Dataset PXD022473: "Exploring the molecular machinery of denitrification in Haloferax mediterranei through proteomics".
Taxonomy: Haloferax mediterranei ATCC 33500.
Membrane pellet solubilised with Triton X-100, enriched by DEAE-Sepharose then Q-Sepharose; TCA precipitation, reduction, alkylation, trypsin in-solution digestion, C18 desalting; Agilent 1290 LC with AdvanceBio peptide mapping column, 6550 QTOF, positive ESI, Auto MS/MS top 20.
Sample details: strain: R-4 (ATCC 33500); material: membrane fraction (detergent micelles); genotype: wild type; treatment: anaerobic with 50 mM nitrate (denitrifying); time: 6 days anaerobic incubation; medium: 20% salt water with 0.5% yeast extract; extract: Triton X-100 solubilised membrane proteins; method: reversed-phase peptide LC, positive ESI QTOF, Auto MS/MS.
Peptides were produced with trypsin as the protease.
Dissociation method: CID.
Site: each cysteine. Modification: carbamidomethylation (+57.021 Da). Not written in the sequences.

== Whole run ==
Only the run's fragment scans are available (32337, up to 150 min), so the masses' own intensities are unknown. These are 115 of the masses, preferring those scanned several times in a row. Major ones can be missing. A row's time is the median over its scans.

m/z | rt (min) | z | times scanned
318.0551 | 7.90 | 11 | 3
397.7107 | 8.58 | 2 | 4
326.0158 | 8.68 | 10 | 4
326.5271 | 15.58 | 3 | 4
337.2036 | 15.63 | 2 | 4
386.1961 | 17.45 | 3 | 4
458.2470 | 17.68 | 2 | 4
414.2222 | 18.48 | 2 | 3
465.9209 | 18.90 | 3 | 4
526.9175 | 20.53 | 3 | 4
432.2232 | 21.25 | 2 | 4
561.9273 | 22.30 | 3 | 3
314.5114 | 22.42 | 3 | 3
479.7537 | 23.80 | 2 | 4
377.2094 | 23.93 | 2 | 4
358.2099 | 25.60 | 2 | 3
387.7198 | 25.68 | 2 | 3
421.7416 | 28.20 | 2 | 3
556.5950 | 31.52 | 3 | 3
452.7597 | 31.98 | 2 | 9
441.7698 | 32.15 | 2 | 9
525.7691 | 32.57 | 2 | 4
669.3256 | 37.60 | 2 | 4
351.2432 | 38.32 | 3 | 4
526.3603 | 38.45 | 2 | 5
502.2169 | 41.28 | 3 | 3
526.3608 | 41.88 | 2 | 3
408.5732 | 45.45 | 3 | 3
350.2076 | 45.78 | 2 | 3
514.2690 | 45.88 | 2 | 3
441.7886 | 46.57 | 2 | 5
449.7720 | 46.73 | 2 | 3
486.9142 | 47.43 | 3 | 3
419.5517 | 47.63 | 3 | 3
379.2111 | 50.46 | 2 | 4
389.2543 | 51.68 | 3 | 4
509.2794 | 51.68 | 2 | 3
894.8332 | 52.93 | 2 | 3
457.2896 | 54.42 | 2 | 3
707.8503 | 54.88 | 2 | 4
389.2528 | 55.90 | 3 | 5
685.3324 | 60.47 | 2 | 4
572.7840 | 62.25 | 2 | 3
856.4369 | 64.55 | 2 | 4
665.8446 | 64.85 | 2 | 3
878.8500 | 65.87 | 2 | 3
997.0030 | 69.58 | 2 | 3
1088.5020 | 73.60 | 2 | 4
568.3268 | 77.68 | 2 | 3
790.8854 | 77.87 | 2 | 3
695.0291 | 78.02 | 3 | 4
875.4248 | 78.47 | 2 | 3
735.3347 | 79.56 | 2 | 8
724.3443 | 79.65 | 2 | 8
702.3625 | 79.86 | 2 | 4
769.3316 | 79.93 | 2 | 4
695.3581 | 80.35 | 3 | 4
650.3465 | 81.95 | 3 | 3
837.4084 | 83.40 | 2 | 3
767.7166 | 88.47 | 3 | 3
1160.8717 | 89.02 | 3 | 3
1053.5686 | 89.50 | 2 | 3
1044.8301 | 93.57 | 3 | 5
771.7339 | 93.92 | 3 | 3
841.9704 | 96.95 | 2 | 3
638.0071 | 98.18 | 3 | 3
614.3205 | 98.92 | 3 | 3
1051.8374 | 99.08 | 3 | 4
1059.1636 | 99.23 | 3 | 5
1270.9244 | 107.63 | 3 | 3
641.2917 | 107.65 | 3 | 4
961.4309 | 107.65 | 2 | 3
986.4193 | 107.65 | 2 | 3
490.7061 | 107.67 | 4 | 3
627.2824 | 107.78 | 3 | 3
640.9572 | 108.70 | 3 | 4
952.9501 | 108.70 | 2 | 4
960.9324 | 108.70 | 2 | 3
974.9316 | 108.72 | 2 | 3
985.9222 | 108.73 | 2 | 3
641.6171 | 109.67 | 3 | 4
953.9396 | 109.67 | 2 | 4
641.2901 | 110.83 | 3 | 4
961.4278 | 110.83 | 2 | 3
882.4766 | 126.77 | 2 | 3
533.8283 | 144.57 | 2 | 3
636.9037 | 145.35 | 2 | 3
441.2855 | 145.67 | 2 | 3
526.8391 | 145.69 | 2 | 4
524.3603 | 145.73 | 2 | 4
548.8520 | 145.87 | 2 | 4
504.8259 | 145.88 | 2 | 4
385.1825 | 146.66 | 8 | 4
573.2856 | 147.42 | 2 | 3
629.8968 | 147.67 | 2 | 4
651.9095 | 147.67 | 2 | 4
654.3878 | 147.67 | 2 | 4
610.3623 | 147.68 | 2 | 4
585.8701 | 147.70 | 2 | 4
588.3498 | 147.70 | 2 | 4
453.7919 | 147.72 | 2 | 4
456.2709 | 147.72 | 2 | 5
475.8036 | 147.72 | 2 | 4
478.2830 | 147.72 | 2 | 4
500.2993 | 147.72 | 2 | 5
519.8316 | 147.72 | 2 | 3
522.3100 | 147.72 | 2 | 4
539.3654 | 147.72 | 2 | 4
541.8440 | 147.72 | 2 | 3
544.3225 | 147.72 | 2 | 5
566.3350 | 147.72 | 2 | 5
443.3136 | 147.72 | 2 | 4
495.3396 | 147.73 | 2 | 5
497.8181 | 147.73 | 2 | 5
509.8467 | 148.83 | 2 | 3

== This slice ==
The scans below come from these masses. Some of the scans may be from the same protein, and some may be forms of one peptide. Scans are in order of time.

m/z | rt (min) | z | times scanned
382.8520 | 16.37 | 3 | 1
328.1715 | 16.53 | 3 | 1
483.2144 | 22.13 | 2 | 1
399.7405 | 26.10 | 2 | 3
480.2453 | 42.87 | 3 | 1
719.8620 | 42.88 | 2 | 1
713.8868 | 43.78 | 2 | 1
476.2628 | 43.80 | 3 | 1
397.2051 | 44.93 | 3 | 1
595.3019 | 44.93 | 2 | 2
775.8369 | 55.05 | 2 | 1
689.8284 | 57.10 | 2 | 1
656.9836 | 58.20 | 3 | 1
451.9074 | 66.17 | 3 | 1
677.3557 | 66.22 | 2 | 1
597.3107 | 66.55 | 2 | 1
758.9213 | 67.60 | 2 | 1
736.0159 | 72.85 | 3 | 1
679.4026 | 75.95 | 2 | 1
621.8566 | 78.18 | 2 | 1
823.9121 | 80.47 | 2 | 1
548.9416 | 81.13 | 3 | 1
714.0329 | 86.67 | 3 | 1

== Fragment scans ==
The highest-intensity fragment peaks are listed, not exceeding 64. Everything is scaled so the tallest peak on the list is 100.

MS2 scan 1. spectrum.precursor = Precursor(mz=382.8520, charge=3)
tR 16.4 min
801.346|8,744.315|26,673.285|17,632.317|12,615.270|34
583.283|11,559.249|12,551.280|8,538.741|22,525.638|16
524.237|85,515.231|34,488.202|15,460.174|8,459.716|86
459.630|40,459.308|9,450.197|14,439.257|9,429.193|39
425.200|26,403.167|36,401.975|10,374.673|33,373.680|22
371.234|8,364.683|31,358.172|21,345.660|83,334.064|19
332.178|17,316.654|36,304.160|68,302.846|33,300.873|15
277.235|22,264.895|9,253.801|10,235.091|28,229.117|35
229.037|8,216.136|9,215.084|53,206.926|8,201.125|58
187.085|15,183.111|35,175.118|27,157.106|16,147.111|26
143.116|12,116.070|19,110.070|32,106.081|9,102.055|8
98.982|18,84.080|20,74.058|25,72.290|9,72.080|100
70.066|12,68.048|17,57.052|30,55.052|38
Best match: VELDDRDER - very high
Labelled peaks: V immonium = 72.08; y7^2+ = 459.72; y8^2+ = 524.24; y5^2+ = 345.66; y2 = 304.16; a2 = 201.13; b2 = 229.12; y8-18^2+ = 515.23; b6^2+ = 364.68; y1 = 175.12; y5-17 = 673.29; E immonium = 102.06

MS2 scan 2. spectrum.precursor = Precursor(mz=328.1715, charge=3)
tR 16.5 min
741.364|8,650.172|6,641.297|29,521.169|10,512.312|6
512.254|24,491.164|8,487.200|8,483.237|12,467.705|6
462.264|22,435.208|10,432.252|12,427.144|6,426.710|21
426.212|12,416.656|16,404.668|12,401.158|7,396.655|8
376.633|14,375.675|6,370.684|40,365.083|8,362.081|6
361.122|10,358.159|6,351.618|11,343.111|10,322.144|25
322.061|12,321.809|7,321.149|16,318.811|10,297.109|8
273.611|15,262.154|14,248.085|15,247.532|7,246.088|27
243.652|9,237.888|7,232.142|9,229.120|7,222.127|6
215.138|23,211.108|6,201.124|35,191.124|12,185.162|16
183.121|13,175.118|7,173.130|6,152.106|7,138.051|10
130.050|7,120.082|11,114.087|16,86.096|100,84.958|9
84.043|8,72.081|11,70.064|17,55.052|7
Best match: LEVEEAHR - very high
Labelled peaks: L/I immonium = 86.10; y6^2+ = 370.68; y5 = 641.30; y4 = 512.25; a2 = 215.14; y5^2+ = 321.15; V immonium = 72.08; y7^2+ = 435.21; E-18 immonium = 84.04; int(EVEE) = 487.20; y1 = 175.12; int(EVE) = 358.16

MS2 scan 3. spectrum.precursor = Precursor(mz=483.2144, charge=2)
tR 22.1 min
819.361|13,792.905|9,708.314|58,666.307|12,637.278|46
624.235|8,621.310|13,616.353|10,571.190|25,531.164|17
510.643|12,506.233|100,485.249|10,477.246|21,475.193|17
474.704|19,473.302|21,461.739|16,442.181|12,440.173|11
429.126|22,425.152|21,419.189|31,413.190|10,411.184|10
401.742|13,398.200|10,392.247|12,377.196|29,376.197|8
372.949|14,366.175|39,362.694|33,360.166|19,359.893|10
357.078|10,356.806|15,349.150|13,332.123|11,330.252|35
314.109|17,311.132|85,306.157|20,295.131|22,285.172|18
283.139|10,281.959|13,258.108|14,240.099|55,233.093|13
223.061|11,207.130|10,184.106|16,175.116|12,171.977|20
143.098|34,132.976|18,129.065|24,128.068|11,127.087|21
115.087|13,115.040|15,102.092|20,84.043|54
Best match: EQAMEAMR - very high
Labelled peaks: y4 = 506.23; b3-18 = 311.13; y6 = 708.31; b2-18 = 240.10; E-18 immonium = 84.04; y5 = 637.28; y3 = 377.20; y2 = 306.16; y3-17 = 360.17; p-17^2+ = 474.70; b2 = 258.11; y1 = 175.12; int(AME) = 332.12

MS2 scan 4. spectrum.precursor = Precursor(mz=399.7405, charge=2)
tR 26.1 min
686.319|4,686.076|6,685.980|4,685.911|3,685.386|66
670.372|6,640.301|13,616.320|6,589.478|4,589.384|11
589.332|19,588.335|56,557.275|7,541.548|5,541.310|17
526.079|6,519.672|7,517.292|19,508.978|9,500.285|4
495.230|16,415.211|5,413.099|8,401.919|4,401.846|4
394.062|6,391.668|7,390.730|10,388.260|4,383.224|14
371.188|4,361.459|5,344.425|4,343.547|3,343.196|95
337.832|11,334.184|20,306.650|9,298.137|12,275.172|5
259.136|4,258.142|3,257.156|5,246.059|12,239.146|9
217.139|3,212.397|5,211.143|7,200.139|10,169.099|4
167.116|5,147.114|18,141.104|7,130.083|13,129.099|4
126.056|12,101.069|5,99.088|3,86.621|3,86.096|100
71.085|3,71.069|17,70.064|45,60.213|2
Best match: LPAEIQK - very high
Labelled peaks: L/I immonium = 86.10; y6^2+ = 343.20; y6 = 685.39; y5 = 588.34; P immonium = 70.06; y4 = 517.29; y1 = 147.11; int(PAE) = 298.14; p-18^2+ = 390.73; int(PA-28) = 141.10; b2 = 211.14; y2 = 275.17; y3 = 388.26; int(PA) = 169.10; y2-17 = 258.14

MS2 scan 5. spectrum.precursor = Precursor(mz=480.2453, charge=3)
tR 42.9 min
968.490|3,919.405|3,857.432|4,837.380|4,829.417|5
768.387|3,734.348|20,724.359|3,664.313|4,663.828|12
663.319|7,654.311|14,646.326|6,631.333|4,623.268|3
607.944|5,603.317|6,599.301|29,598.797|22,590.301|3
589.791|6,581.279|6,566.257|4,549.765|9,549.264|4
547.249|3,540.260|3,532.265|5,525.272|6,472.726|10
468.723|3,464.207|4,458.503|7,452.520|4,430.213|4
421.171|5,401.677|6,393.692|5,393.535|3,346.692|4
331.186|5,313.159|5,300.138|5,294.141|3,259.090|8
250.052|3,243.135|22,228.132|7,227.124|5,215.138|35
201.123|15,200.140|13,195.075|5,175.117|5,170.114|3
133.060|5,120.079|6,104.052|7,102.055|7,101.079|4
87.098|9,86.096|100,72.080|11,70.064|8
Compared with scan 2, the neutral mass is about 456.22 Da heavier. Moved by the same mass, divided by the ion's charge: scan 2's y1 to 631.33 (y5 here), y4 to 968.49 (y8 here), y5^2+ to 549.26 (y9^2+ here), y6^2+ to 598.80 (y10^2+ here), y7^2+ to 663.32 (y11^2+ here).
Best match: LEVEEAHRVDIE - very high
Labelled peaks: L/I immonium = 86.10; a2 = 215.14; y10^2+ isotope = 599.30; y10^2+ = 598.80; b2 = 243.14; y11-18^2+ = 654.31; V immonium = 72.08; L/I immonium isotope = 87.10; int(EE) = 259.09; E immonium = 102.06; y11^2+ = 663.32; b10^2+ = 589.79; b10-17^2+ = 581.28; b11^2+ = 646.33; y5 = 631.33; y9^2+ = 549.26; y6 = 768.39; y9-18^2+ = 540.26; y8 = 968.49

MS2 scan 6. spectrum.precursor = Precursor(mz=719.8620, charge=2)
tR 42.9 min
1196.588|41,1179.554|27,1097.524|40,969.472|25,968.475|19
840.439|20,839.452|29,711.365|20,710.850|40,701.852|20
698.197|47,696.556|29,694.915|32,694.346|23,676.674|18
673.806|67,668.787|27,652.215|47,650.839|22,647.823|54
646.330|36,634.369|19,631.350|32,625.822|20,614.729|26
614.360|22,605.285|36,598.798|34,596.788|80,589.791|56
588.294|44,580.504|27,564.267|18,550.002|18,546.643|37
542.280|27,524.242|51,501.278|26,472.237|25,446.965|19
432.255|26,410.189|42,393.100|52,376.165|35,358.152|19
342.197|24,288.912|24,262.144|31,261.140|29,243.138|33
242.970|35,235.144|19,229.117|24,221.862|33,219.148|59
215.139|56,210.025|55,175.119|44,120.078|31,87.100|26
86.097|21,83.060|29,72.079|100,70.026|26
Same neutral mass as scan 5, in a different charge state and at about the same time. Shared peaks include scan 5's b2, b10^2+, b11^2+, y8 and y10^2+.
Best match: LEVEEAHRVDIE - very high
Labelled peaks: V immonium = 72.08; a2 = 215.14; b10^2+ = 589.79; y10 = 1196.59; p-18^2+ = 710.85; y9 = 1097.52; b11^2+ = 646.33; y3 = 376.17; y10^2+ = 598.80; b2 = 243.14; y5 = 631.35; y2 = 261.14; y7 = 839.45; y10-17 = 1179.55; b3 = 342.20; L/I immonium = 86.10; y8 = 968.48

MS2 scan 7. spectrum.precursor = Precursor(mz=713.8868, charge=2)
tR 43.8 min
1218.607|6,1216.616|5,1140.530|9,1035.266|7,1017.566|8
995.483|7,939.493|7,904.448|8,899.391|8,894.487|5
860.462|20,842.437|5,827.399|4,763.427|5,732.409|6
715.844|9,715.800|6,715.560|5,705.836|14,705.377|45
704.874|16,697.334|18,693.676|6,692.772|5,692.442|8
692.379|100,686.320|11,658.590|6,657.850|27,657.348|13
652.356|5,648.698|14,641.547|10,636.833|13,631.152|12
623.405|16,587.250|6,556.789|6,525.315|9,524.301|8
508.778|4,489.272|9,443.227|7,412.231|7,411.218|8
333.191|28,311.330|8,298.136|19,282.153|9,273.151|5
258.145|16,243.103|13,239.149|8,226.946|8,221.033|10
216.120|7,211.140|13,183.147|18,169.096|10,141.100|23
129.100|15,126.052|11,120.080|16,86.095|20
Relative to scan 4, the neutral mass is about 628.29 Da heavier. Recurring here: scan 4's b2. Shifted by that mass, divided by the ion's charge: scan 4's y5 to 1216.62 (y11 here), y6^2+ to 657.35 (y12^2+ here).
Best match: LPAEIQK(carb)DGVSAR - low
Labelled peaks: p-17^2+ = 705.38; y3 = 333.19; L/I immonium = 86.10; int(PAE) = 298.14; a2 = 183.15; p-18^2+ = 704.87; y12^2+ = 657.35; b2 = 211.14; y5 = 489.27; b5 = 524.30; b4 = 411.22; y8-18^2+ = 443.23; b9 = 995.48; b7^2+ = 412.23; b6 = 652.36; y11 = 1216.62; y9^2+ = 508.78

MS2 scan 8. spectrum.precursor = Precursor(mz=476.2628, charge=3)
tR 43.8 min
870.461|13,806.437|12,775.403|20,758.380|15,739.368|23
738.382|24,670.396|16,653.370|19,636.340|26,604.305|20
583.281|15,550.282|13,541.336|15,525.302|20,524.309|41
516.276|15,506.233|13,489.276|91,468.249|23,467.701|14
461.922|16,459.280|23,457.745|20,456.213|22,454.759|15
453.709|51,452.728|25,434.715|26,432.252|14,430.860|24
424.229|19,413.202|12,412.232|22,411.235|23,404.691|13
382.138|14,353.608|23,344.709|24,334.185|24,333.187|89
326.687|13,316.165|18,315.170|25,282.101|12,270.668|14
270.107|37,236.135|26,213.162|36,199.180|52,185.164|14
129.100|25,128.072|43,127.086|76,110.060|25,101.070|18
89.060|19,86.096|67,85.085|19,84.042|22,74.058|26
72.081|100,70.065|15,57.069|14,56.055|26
Best match: LPAEIQK(carb)DGVSAR - high
Labelled peaks: V immonium = 72.08; y5 = 489.28; y3 = 333.19; L/I immonium = 86.10; b5 = 524.31; y5-18^2+ = 236.14; b7^2+ = 412.23; y7 = 775.40; y6 = 604.31; Q immonium = 101.07; y3-17 = 316.17; y7-17 = 758.38; P immonium = 70.07; y4 = 432.25; b7-17 = 806.44

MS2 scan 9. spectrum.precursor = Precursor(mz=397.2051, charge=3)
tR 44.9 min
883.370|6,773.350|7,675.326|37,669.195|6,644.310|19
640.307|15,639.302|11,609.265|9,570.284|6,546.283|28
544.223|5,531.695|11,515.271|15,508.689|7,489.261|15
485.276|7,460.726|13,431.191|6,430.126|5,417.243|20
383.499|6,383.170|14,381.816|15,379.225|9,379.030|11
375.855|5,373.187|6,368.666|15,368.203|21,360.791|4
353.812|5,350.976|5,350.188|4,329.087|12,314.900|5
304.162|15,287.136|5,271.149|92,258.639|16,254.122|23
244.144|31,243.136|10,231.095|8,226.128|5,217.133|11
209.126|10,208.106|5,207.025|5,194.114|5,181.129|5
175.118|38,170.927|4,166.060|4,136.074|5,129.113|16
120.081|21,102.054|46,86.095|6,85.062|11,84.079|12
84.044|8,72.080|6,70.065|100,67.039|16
Best match: RNPFEEIER - very high
Labelled peaks: P immonium = 70.07; b2 = 271.15; E immonium = 102.05; y1 = 175.12; y5 = 675.33; y4 = 546.28; b2-17 = 254.12; b3 = 368.20; F immonium = 120.08; y3 = 417.24; b5 = 644.31; a1 = 129.11; y2 = 304.16; b4 = 515.27; y3^2+ = 209.13; E-18 immonium = 84.04; b6 = 773.35; L/I immonium = 86.10; y2-17 = 287.14; b3-18 = 350.19

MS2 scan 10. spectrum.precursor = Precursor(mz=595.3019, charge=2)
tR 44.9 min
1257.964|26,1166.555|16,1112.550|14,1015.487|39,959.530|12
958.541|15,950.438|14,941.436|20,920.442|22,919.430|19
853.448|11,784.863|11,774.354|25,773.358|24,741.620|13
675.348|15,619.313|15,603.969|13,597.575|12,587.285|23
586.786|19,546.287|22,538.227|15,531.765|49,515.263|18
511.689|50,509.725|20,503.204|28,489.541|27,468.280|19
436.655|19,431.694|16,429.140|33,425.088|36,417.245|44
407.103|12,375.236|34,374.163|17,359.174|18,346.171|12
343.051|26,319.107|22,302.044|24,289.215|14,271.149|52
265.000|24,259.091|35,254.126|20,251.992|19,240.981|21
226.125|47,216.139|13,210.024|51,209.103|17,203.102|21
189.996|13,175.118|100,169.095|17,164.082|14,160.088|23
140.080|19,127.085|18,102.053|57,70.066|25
The same neutral mass as scan 9, at another charge and at about the same time. Shared peaks include that scan's b2, b4, b6, y1, y3 and y4.
Best match: RNPFEEIER - high
Labelled peaks: y1 = 175.12; b2 = 271.15; y3 = 417.25; b8 = 1015.49; P immonium = 70.07; b6 = 773.36; p-17^2+ isotope = 587.29; y4 = 546.29; b2-17 = 254.13; p-17^2+ = 586.79; int(NPF) = 359.17; b4 = 515.26

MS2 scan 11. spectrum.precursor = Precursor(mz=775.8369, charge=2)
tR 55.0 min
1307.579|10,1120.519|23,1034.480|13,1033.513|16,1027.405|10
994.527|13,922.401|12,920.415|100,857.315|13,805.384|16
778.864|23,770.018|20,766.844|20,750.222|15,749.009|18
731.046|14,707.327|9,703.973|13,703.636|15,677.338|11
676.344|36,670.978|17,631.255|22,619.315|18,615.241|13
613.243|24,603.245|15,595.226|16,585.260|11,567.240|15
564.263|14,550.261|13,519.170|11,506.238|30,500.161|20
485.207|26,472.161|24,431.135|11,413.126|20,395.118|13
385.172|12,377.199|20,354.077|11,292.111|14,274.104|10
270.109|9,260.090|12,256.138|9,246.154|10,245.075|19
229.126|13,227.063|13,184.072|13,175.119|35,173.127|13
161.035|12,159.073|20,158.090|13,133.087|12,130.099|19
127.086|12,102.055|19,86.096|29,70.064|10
Best match: EDADSIDEGLEMAR - very high
Labelled peaks: y8 = 920.42; y6 = 676.34; y1 = 175.12; y4 = 506.24; L/I immonium = 86.10; b6-18 = 613.24; y10 = 1120.52; b6 = 631.26; b5-18 = 500.16; y3 = 377.20; b4-18 = 413.13; p-18^2+ = 766.84; a1 = 102.06; b2 = 245.08; y5 = 619.32; y9 = 1033.51; y7 = 805.38; y2-17 = 229.13; b2-18 = 227.06; y1-17 = 158.09; b8-18 = 857.32; b4 = 431.14; int(ADS) = 274.10; y2 = 246.15; b10-18 = 1027.41

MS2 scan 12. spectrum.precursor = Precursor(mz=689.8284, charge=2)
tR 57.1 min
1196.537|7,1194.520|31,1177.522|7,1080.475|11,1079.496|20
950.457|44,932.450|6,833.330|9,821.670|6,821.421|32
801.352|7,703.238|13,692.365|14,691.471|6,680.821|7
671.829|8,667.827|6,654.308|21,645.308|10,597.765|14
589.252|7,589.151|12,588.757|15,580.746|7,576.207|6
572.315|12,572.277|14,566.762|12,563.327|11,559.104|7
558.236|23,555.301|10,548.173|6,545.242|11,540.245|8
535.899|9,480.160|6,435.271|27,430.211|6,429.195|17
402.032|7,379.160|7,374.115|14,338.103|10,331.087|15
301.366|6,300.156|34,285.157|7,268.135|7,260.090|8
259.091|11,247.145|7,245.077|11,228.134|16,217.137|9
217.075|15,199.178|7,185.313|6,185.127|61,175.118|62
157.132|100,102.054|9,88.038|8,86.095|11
Best match: ALDEEEEQFLR - very high
Labelled peaks: a2 = 157.13; y1 = 175.12; b2 = 185.13; y7 = 950.46; b3 = 300.16; y6 = 821.42; y9 = 1194.52; y3 = 435.27; b5 = 558.24; y10^2+ = 654.31; y8 = 1079.50; b4 = 429.20; y9-18^2+ = 588.76; int(DEE) = 374.12; y5 = 692.37; y9^2+ = 597.77; int(EE) = 259.09; y4 = 563.33; int(DE) = 245.08; L/I immonium = 86.10; y10-18^2+ = 645.31; E immonium = 102.05; y8^2+ = 540.25; D immonium = 88.04; y9-17^2+ = 589.25; p-18^2+ = 680.82; y7-18 = 932.45

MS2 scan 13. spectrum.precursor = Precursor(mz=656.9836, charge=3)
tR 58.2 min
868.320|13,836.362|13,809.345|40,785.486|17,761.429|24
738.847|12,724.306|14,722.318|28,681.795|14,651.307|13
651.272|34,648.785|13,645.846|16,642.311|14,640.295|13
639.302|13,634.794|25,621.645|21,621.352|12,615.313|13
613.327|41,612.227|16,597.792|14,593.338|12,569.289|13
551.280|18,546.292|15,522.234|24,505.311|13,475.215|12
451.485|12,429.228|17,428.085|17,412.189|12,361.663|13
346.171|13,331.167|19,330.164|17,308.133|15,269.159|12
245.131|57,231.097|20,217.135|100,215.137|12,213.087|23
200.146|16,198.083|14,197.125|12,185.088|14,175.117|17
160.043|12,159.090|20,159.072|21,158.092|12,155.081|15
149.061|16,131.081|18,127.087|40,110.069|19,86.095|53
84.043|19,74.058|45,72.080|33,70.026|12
Best match: LMTEVVGTGTK(carb)SAEDMTR - low
Labelled peaks: a2 = 217.14; b2 = 245.13; L/I immonium = 86.10; y7 = 809.35; y5 = 651.27; V immonium = 72.08; y6 = 722.32; y4 = 522.23; y1 = 175.12; int(TEV) = 330.16; y6^2+ = 361.66; p-17^3+ = 651.31; y12-17^2+ = 640.30; y12^2+ = 648.79; b12-18^2+ = 615.31; y1-17 = 158.09; b4 = 475.22; y14-18^2+ = 738.85

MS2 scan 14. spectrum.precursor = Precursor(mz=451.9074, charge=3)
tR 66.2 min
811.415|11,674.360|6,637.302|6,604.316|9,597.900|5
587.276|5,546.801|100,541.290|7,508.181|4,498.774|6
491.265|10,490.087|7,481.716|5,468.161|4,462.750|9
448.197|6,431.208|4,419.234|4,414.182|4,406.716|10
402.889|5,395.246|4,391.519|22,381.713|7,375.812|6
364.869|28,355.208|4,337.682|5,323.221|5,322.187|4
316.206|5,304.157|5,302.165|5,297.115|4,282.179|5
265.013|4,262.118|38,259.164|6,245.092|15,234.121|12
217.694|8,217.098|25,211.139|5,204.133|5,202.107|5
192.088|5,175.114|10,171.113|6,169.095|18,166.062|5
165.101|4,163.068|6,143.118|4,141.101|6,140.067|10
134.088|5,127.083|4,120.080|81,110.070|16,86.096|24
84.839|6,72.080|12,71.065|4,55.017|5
Best match: FNPAIHALWER - very high
Labelled peaks: y9^2+ = 546.80; F immonium = 120.08; b2 = 262.12; y9^3+ = 364.87; L/I immonium = 86.10; int(PA) = 169.10; H immonium = 110.07; b2-17 = 245.09; a2 = 234.12; y6 = 811.42; y7^2+ = 462.75; y5 = 674.36; int(PA-28) = 141.10; y5^2+ = 337.68; y4^2+ = 302.17; int(PAI) = 282.18; y2 = 304.16; int(PAIH) = 419.23; int(AIH) = 322.19

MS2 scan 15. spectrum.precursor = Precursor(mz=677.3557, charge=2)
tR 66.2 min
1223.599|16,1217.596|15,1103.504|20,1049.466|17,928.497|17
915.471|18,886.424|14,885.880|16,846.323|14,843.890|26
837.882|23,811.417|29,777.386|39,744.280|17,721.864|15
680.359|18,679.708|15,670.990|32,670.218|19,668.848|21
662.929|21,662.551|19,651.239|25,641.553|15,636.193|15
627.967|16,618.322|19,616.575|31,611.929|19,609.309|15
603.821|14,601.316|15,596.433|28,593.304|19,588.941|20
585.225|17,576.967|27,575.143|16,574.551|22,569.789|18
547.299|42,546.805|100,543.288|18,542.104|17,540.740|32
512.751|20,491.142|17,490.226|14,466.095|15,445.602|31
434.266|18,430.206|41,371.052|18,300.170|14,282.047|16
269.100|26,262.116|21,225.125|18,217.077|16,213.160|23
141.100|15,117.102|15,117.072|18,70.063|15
Same neutral mass as scan 14, at another charge and at about the same time. Shared peaks include scan 14's b2, y6 and y9^2+.
Best match: FNPAIHALWER - very high
Labelled peaks: y9^2+ = 546.81; b4 = 430.21; y6 = 811.42; p-17^2+ = 668.85; b2 = 262.12; b6 = 680.36; b5 = 543.29; P immonium = 70.06; y10^2+ = 603.82

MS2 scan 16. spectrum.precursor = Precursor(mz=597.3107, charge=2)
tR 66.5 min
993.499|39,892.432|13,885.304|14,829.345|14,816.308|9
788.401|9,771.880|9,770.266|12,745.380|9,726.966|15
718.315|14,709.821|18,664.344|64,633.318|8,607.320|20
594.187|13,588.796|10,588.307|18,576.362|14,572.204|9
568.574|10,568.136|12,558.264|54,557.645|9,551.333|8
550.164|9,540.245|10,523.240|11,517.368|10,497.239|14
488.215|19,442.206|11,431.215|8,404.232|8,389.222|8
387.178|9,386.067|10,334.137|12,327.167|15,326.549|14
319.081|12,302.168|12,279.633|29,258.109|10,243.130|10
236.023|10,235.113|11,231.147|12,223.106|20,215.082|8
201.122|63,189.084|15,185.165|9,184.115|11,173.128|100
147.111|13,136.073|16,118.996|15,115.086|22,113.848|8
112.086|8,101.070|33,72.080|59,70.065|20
Best match: TVTDLGFGLDR - moderate
Labelled peaks: a2 = 173.13; y6 = 664.34; b2 = 201.12; V immonium = 72.08; y9 = 993.50; y5 = 607.32; p-18^2+ = 588.31; b3 = 302.17; p-17^2+ = 588.80; y7^2+ = 389.22; R-17 immonium = 112.09

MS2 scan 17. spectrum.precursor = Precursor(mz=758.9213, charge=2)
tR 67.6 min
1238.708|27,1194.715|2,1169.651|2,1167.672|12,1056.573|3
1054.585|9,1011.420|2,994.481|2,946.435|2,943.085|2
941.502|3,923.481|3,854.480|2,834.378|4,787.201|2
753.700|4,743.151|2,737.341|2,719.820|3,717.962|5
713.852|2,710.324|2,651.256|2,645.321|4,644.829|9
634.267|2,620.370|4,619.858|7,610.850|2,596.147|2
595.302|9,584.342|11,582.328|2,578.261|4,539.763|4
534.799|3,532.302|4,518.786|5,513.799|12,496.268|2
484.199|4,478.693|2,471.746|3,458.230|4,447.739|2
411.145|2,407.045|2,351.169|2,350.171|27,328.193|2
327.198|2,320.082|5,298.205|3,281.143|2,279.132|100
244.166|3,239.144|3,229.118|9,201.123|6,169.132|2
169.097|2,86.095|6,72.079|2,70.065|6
Best match: LAVRPTSESIIAPY - moderate
Labelled peaks: y2 = 279.13; y3 = 350.17; b12 = 1238.71; b11 = 1167.67; b11^2+ = 584.34; b10 = 1054.59; b12^2+ = 619.86; L/I immonium = 86.10; P immonium = 70.07; int(SI) = 201.12; b9 = 941.50; V immonium = 72.08; b8 = 854.48; int(AP) = 169.10; b12-18^2+ = 610.85

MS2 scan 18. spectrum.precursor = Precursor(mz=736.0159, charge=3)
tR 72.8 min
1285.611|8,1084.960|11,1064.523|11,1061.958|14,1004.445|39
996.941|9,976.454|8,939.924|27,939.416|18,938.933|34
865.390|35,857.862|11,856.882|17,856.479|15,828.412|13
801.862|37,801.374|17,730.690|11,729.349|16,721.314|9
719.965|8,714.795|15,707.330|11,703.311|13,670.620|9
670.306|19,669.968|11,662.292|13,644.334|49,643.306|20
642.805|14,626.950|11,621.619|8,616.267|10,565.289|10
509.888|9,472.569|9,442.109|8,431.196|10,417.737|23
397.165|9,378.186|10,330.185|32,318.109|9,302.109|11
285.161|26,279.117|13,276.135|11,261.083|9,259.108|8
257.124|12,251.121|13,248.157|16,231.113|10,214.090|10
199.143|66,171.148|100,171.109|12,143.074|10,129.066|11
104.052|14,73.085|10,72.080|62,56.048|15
Best match: VVMFQGMEGYDDIRPGYTK - very high
Labelled peaks: a2 = 171.15; b2 = 199.14; V immonium = 72.08; b6-18 = 644.33; y17^2+ = 1004.45; y15^2+ = 865.39; y16^2+ = 938.93; b3 = 330.19; y7^2+ = 417.74; y11^2+ isotope = 643.31; y17^3+ isotope = 670.31; y14^2+ = 801.37; y15-17^2+ = 856.88; y2 = 248.16; M immonium = 104.05; y11^2+ = 642.81; y12^2+ = 707.33; y9 = 1064.52; y17^3+ = 669.97; y5 = 565.29; int(VM) = 231.11; V immonium isotope = 73.09; int(GME) = 318.11

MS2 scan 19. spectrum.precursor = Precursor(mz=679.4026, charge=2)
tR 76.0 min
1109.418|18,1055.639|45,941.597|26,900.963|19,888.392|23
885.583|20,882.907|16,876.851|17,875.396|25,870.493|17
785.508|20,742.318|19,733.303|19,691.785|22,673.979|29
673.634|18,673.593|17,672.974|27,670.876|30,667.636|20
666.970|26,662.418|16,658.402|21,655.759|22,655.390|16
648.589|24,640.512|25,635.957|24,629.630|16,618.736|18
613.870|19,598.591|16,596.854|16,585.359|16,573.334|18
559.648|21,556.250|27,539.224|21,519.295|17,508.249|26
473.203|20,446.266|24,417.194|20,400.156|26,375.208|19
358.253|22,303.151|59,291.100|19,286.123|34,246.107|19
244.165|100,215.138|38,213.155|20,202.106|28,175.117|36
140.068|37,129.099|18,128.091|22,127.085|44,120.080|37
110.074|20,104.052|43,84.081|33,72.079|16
Best match: no peptide assigned

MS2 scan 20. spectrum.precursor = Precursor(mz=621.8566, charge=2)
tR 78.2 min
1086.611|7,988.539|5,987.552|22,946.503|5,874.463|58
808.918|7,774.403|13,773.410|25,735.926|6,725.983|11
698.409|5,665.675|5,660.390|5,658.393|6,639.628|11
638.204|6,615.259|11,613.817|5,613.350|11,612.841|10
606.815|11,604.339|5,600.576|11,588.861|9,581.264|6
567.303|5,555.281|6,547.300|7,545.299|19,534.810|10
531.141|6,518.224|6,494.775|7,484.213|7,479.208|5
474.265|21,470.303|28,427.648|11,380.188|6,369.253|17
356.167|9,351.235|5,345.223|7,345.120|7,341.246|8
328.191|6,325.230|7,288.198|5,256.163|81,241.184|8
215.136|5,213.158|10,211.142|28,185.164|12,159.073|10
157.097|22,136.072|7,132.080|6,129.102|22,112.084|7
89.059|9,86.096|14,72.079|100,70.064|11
Best match: GVVLTDIAEGLR - very high
Labelled peaks: V immonium = 72.08; b3 = 256.16; y8 = 874.46; b5 = 470.30; y7 = 773.41; a2 = 129.10; b2 = 157.10; y9 = 987.55; y4 = 474.27; y5 = 545.30; b4 = 369.25; L/I immonium = 86.10; int(VL-28) = 185.16; p-17^2+ = 613.35; int(VL) = 213.16; y10-18^2+ = 534.81; p-18^2+ = 612.84; y10 = 1086.61; y3 = 345.22; y6 = 658.39; b6-18 = 567.30; b4-18 = 351.24; y2 = 288.20; b7 = 698.41; int(LT) = 215.14

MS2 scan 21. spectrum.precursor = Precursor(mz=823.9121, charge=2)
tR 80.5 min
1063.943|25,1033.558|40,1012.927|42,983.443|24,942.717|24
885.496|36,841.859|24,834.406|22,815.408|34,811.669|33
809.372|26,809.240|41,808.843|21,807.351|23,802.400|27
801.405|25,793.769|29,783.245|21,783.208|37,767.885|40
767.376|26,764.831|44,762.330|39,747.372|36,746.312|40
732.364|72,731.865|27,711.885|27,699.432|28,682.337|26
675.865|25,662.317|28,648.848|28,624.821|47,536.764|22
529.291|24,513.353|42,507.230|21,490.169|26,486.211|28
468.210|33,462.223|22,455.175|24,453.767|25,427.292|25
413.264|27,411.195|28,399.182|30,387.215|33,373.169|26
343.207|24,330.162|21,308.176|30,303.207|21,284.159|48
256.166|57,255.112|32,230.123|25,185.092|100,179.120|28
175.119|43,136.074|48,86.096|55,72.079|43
Best match: (ac)-AAVDSEFGEWPLKR - very high
Labelled peaks: b2 = 185.09; a3 = 256.17; L/I immonium = 86.10; b3 = 284.16; y10^2+ = 624.82; V immonium = 72.08; y1 = 175.12; y4 = 513.35; y13^2+ isotope = 767.89; b7 = 762.33; y7 = 885.50; p-17^2+ = 815.41; b5-18 = 468.21; b4 = 399.18; y5 = 699.43; b5 = 486.21; y12^2+ = 731.87; y13^2+ = 767.38; int(AVDS) = 373.17; y11^2+ = 682.34

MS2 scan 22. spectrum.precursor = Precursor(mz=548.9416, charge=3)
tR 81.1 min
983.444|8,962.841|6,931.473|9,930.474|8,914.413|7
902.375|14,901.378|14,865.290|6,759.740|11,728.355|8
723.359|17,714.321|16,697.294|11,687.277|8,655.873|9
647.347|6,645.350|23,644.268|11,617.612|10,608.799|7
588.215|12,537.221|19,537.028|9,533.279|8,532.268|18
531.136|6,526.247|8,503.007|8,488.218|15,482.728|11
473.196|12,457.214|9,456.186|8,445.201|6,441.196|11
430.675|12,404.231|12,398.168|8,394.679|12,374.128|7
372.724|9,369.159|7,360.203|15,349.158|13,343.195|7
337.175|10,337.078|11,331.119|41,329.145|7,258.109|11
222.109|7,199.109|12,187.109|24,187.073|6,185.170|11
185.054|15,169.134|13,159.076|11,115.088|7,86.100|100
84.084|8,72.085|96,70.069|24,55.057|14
Best match: EAIDSGAAADVLEDLR - high
Labelled peaks: y5 = 645.35; y4 = 532.27; b10 isotope = 902.38; b10 = 901.38; y8 isotope = 931.47; y8 = 930.47

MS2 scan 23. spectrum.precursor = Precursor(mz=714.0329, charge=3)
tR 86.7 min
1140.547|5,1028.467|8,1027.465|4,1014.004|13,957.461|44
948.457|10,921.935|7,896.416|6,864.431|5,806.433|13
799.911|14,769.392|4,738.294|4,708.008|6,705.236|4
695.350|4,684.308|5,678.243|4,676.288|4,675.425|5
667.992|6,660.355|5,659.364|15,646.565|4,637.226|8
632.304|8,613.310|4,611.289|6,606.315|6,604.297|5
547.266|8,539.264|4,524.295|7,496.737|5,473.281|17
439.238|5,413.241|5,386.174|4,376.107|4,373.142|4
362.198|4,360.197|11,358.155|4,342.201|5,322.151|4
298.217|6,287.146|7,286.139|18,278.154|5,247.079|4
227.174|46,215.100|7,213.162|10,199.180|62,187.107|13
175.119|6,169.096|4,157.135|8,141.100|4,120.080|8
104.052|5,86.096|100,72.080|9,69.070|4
Best match: ILADEPDHTTLGAFWLANR - very high
Labelled peaks: L/I immonium = 86.10; a2 = 199.18; b2 = 227.17; y17^2+ = 957.46; y4 = 473.28; y5 = 659.36; y14^2+ = 799.91; y18^2+ = 1014.00; y6 = 806.43; y3 = 360.20; y17-18^2+ = 948.46; b12^2+ = 632.30; b10^2+ = 547.27; F immonium = 120.08; y16^2+ = 921.94; y9^2+ = 524.30; b3 = 298.22; y1 = 175.12; b9^2+ = 496.74; y15^2+ = 864.43; y7^2+ = 439.24; b4 = 413.24

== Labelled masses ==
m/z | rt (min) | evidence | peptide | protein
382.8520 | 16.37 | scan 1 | VELDDRDER | proS
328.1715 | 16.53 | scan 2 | LEVEEAHR | hsp20
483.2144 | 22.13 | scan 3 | EQAMEAMR | trpD
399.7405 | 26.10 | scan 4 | LPAEIQK | hsp20
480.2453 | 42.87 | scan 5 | LEVEEAHRVDIE | hsp20
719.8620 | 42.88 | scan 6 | LEVEEAHRVDIE | hsp20
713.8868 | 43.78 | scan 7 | LPAEIQK(carb)DGVSAR (uncertain) | hsp20, if the peptide is right
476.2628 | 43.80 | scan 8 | LPAEIQK(carb)DGVSAR | hsp20
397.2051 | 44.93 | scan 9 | RNPFEEIER | hsp20
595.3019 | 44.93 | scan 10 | RNPFEEIER | hsp20
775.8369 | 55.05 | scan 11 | EDADSIDEGLEMAR | trpD
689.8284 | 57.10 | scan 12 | ALDEEEEQFLR | hsp20
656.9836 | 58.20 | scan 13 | LMTEVVGTGTK(carb)SAEDMTR (only a guess) | trpD, if the peptide is right
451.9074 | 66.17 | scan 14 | FNPAIHALWER | trpD
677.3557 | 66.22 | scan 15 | FNPAIHALWER | trpD
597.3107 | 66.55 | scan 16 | TVTDLGFGLDR (uncertain) | Abortive infection protein (I3R0Z3), if the peptide is right
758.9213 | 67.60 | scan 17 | LAVRPTSESIIAPY (uncertain) | proS, if the peptide is right
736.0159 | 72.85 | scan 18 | VVMFQGMEGYDDIRPGYTK | trpD
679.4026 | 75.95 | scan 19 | unknown | -
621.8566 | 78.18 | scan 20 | GVVLTDIAEGLR | Abortive infection protein (I3R0Z3)
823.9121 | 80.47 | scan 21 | (ac)-AAVDSEFGEWPLKR | trpD
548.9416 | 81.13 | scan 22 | EAIDSGAAADVLEDLR | trpD
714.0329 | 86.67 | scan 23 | ILADEPDHTTLGAFWLANR | trpD

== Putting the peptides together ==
- Scans 2, 4, 5, 6, 8, 9, 10 and 12: 6 peptides of Heat-shock protein Hsp20 (hsp20, I3R9S2). These scans cover residues 4-12, 87-97, 111-123 and 136-147 of its 147 residues. Scan 7 may belong here too.
- Scans 3, 11, 14, 15, 18, 21, 22 and 23: 7 peptides of Anthranilate phosphoribosyltransferase (trpD, I3R6V5). These scans cover residues 2-15, 34-41, 43-61, 172-182, 235-253 and 324-353 of its 355 residues. Scan 13 may belong here too.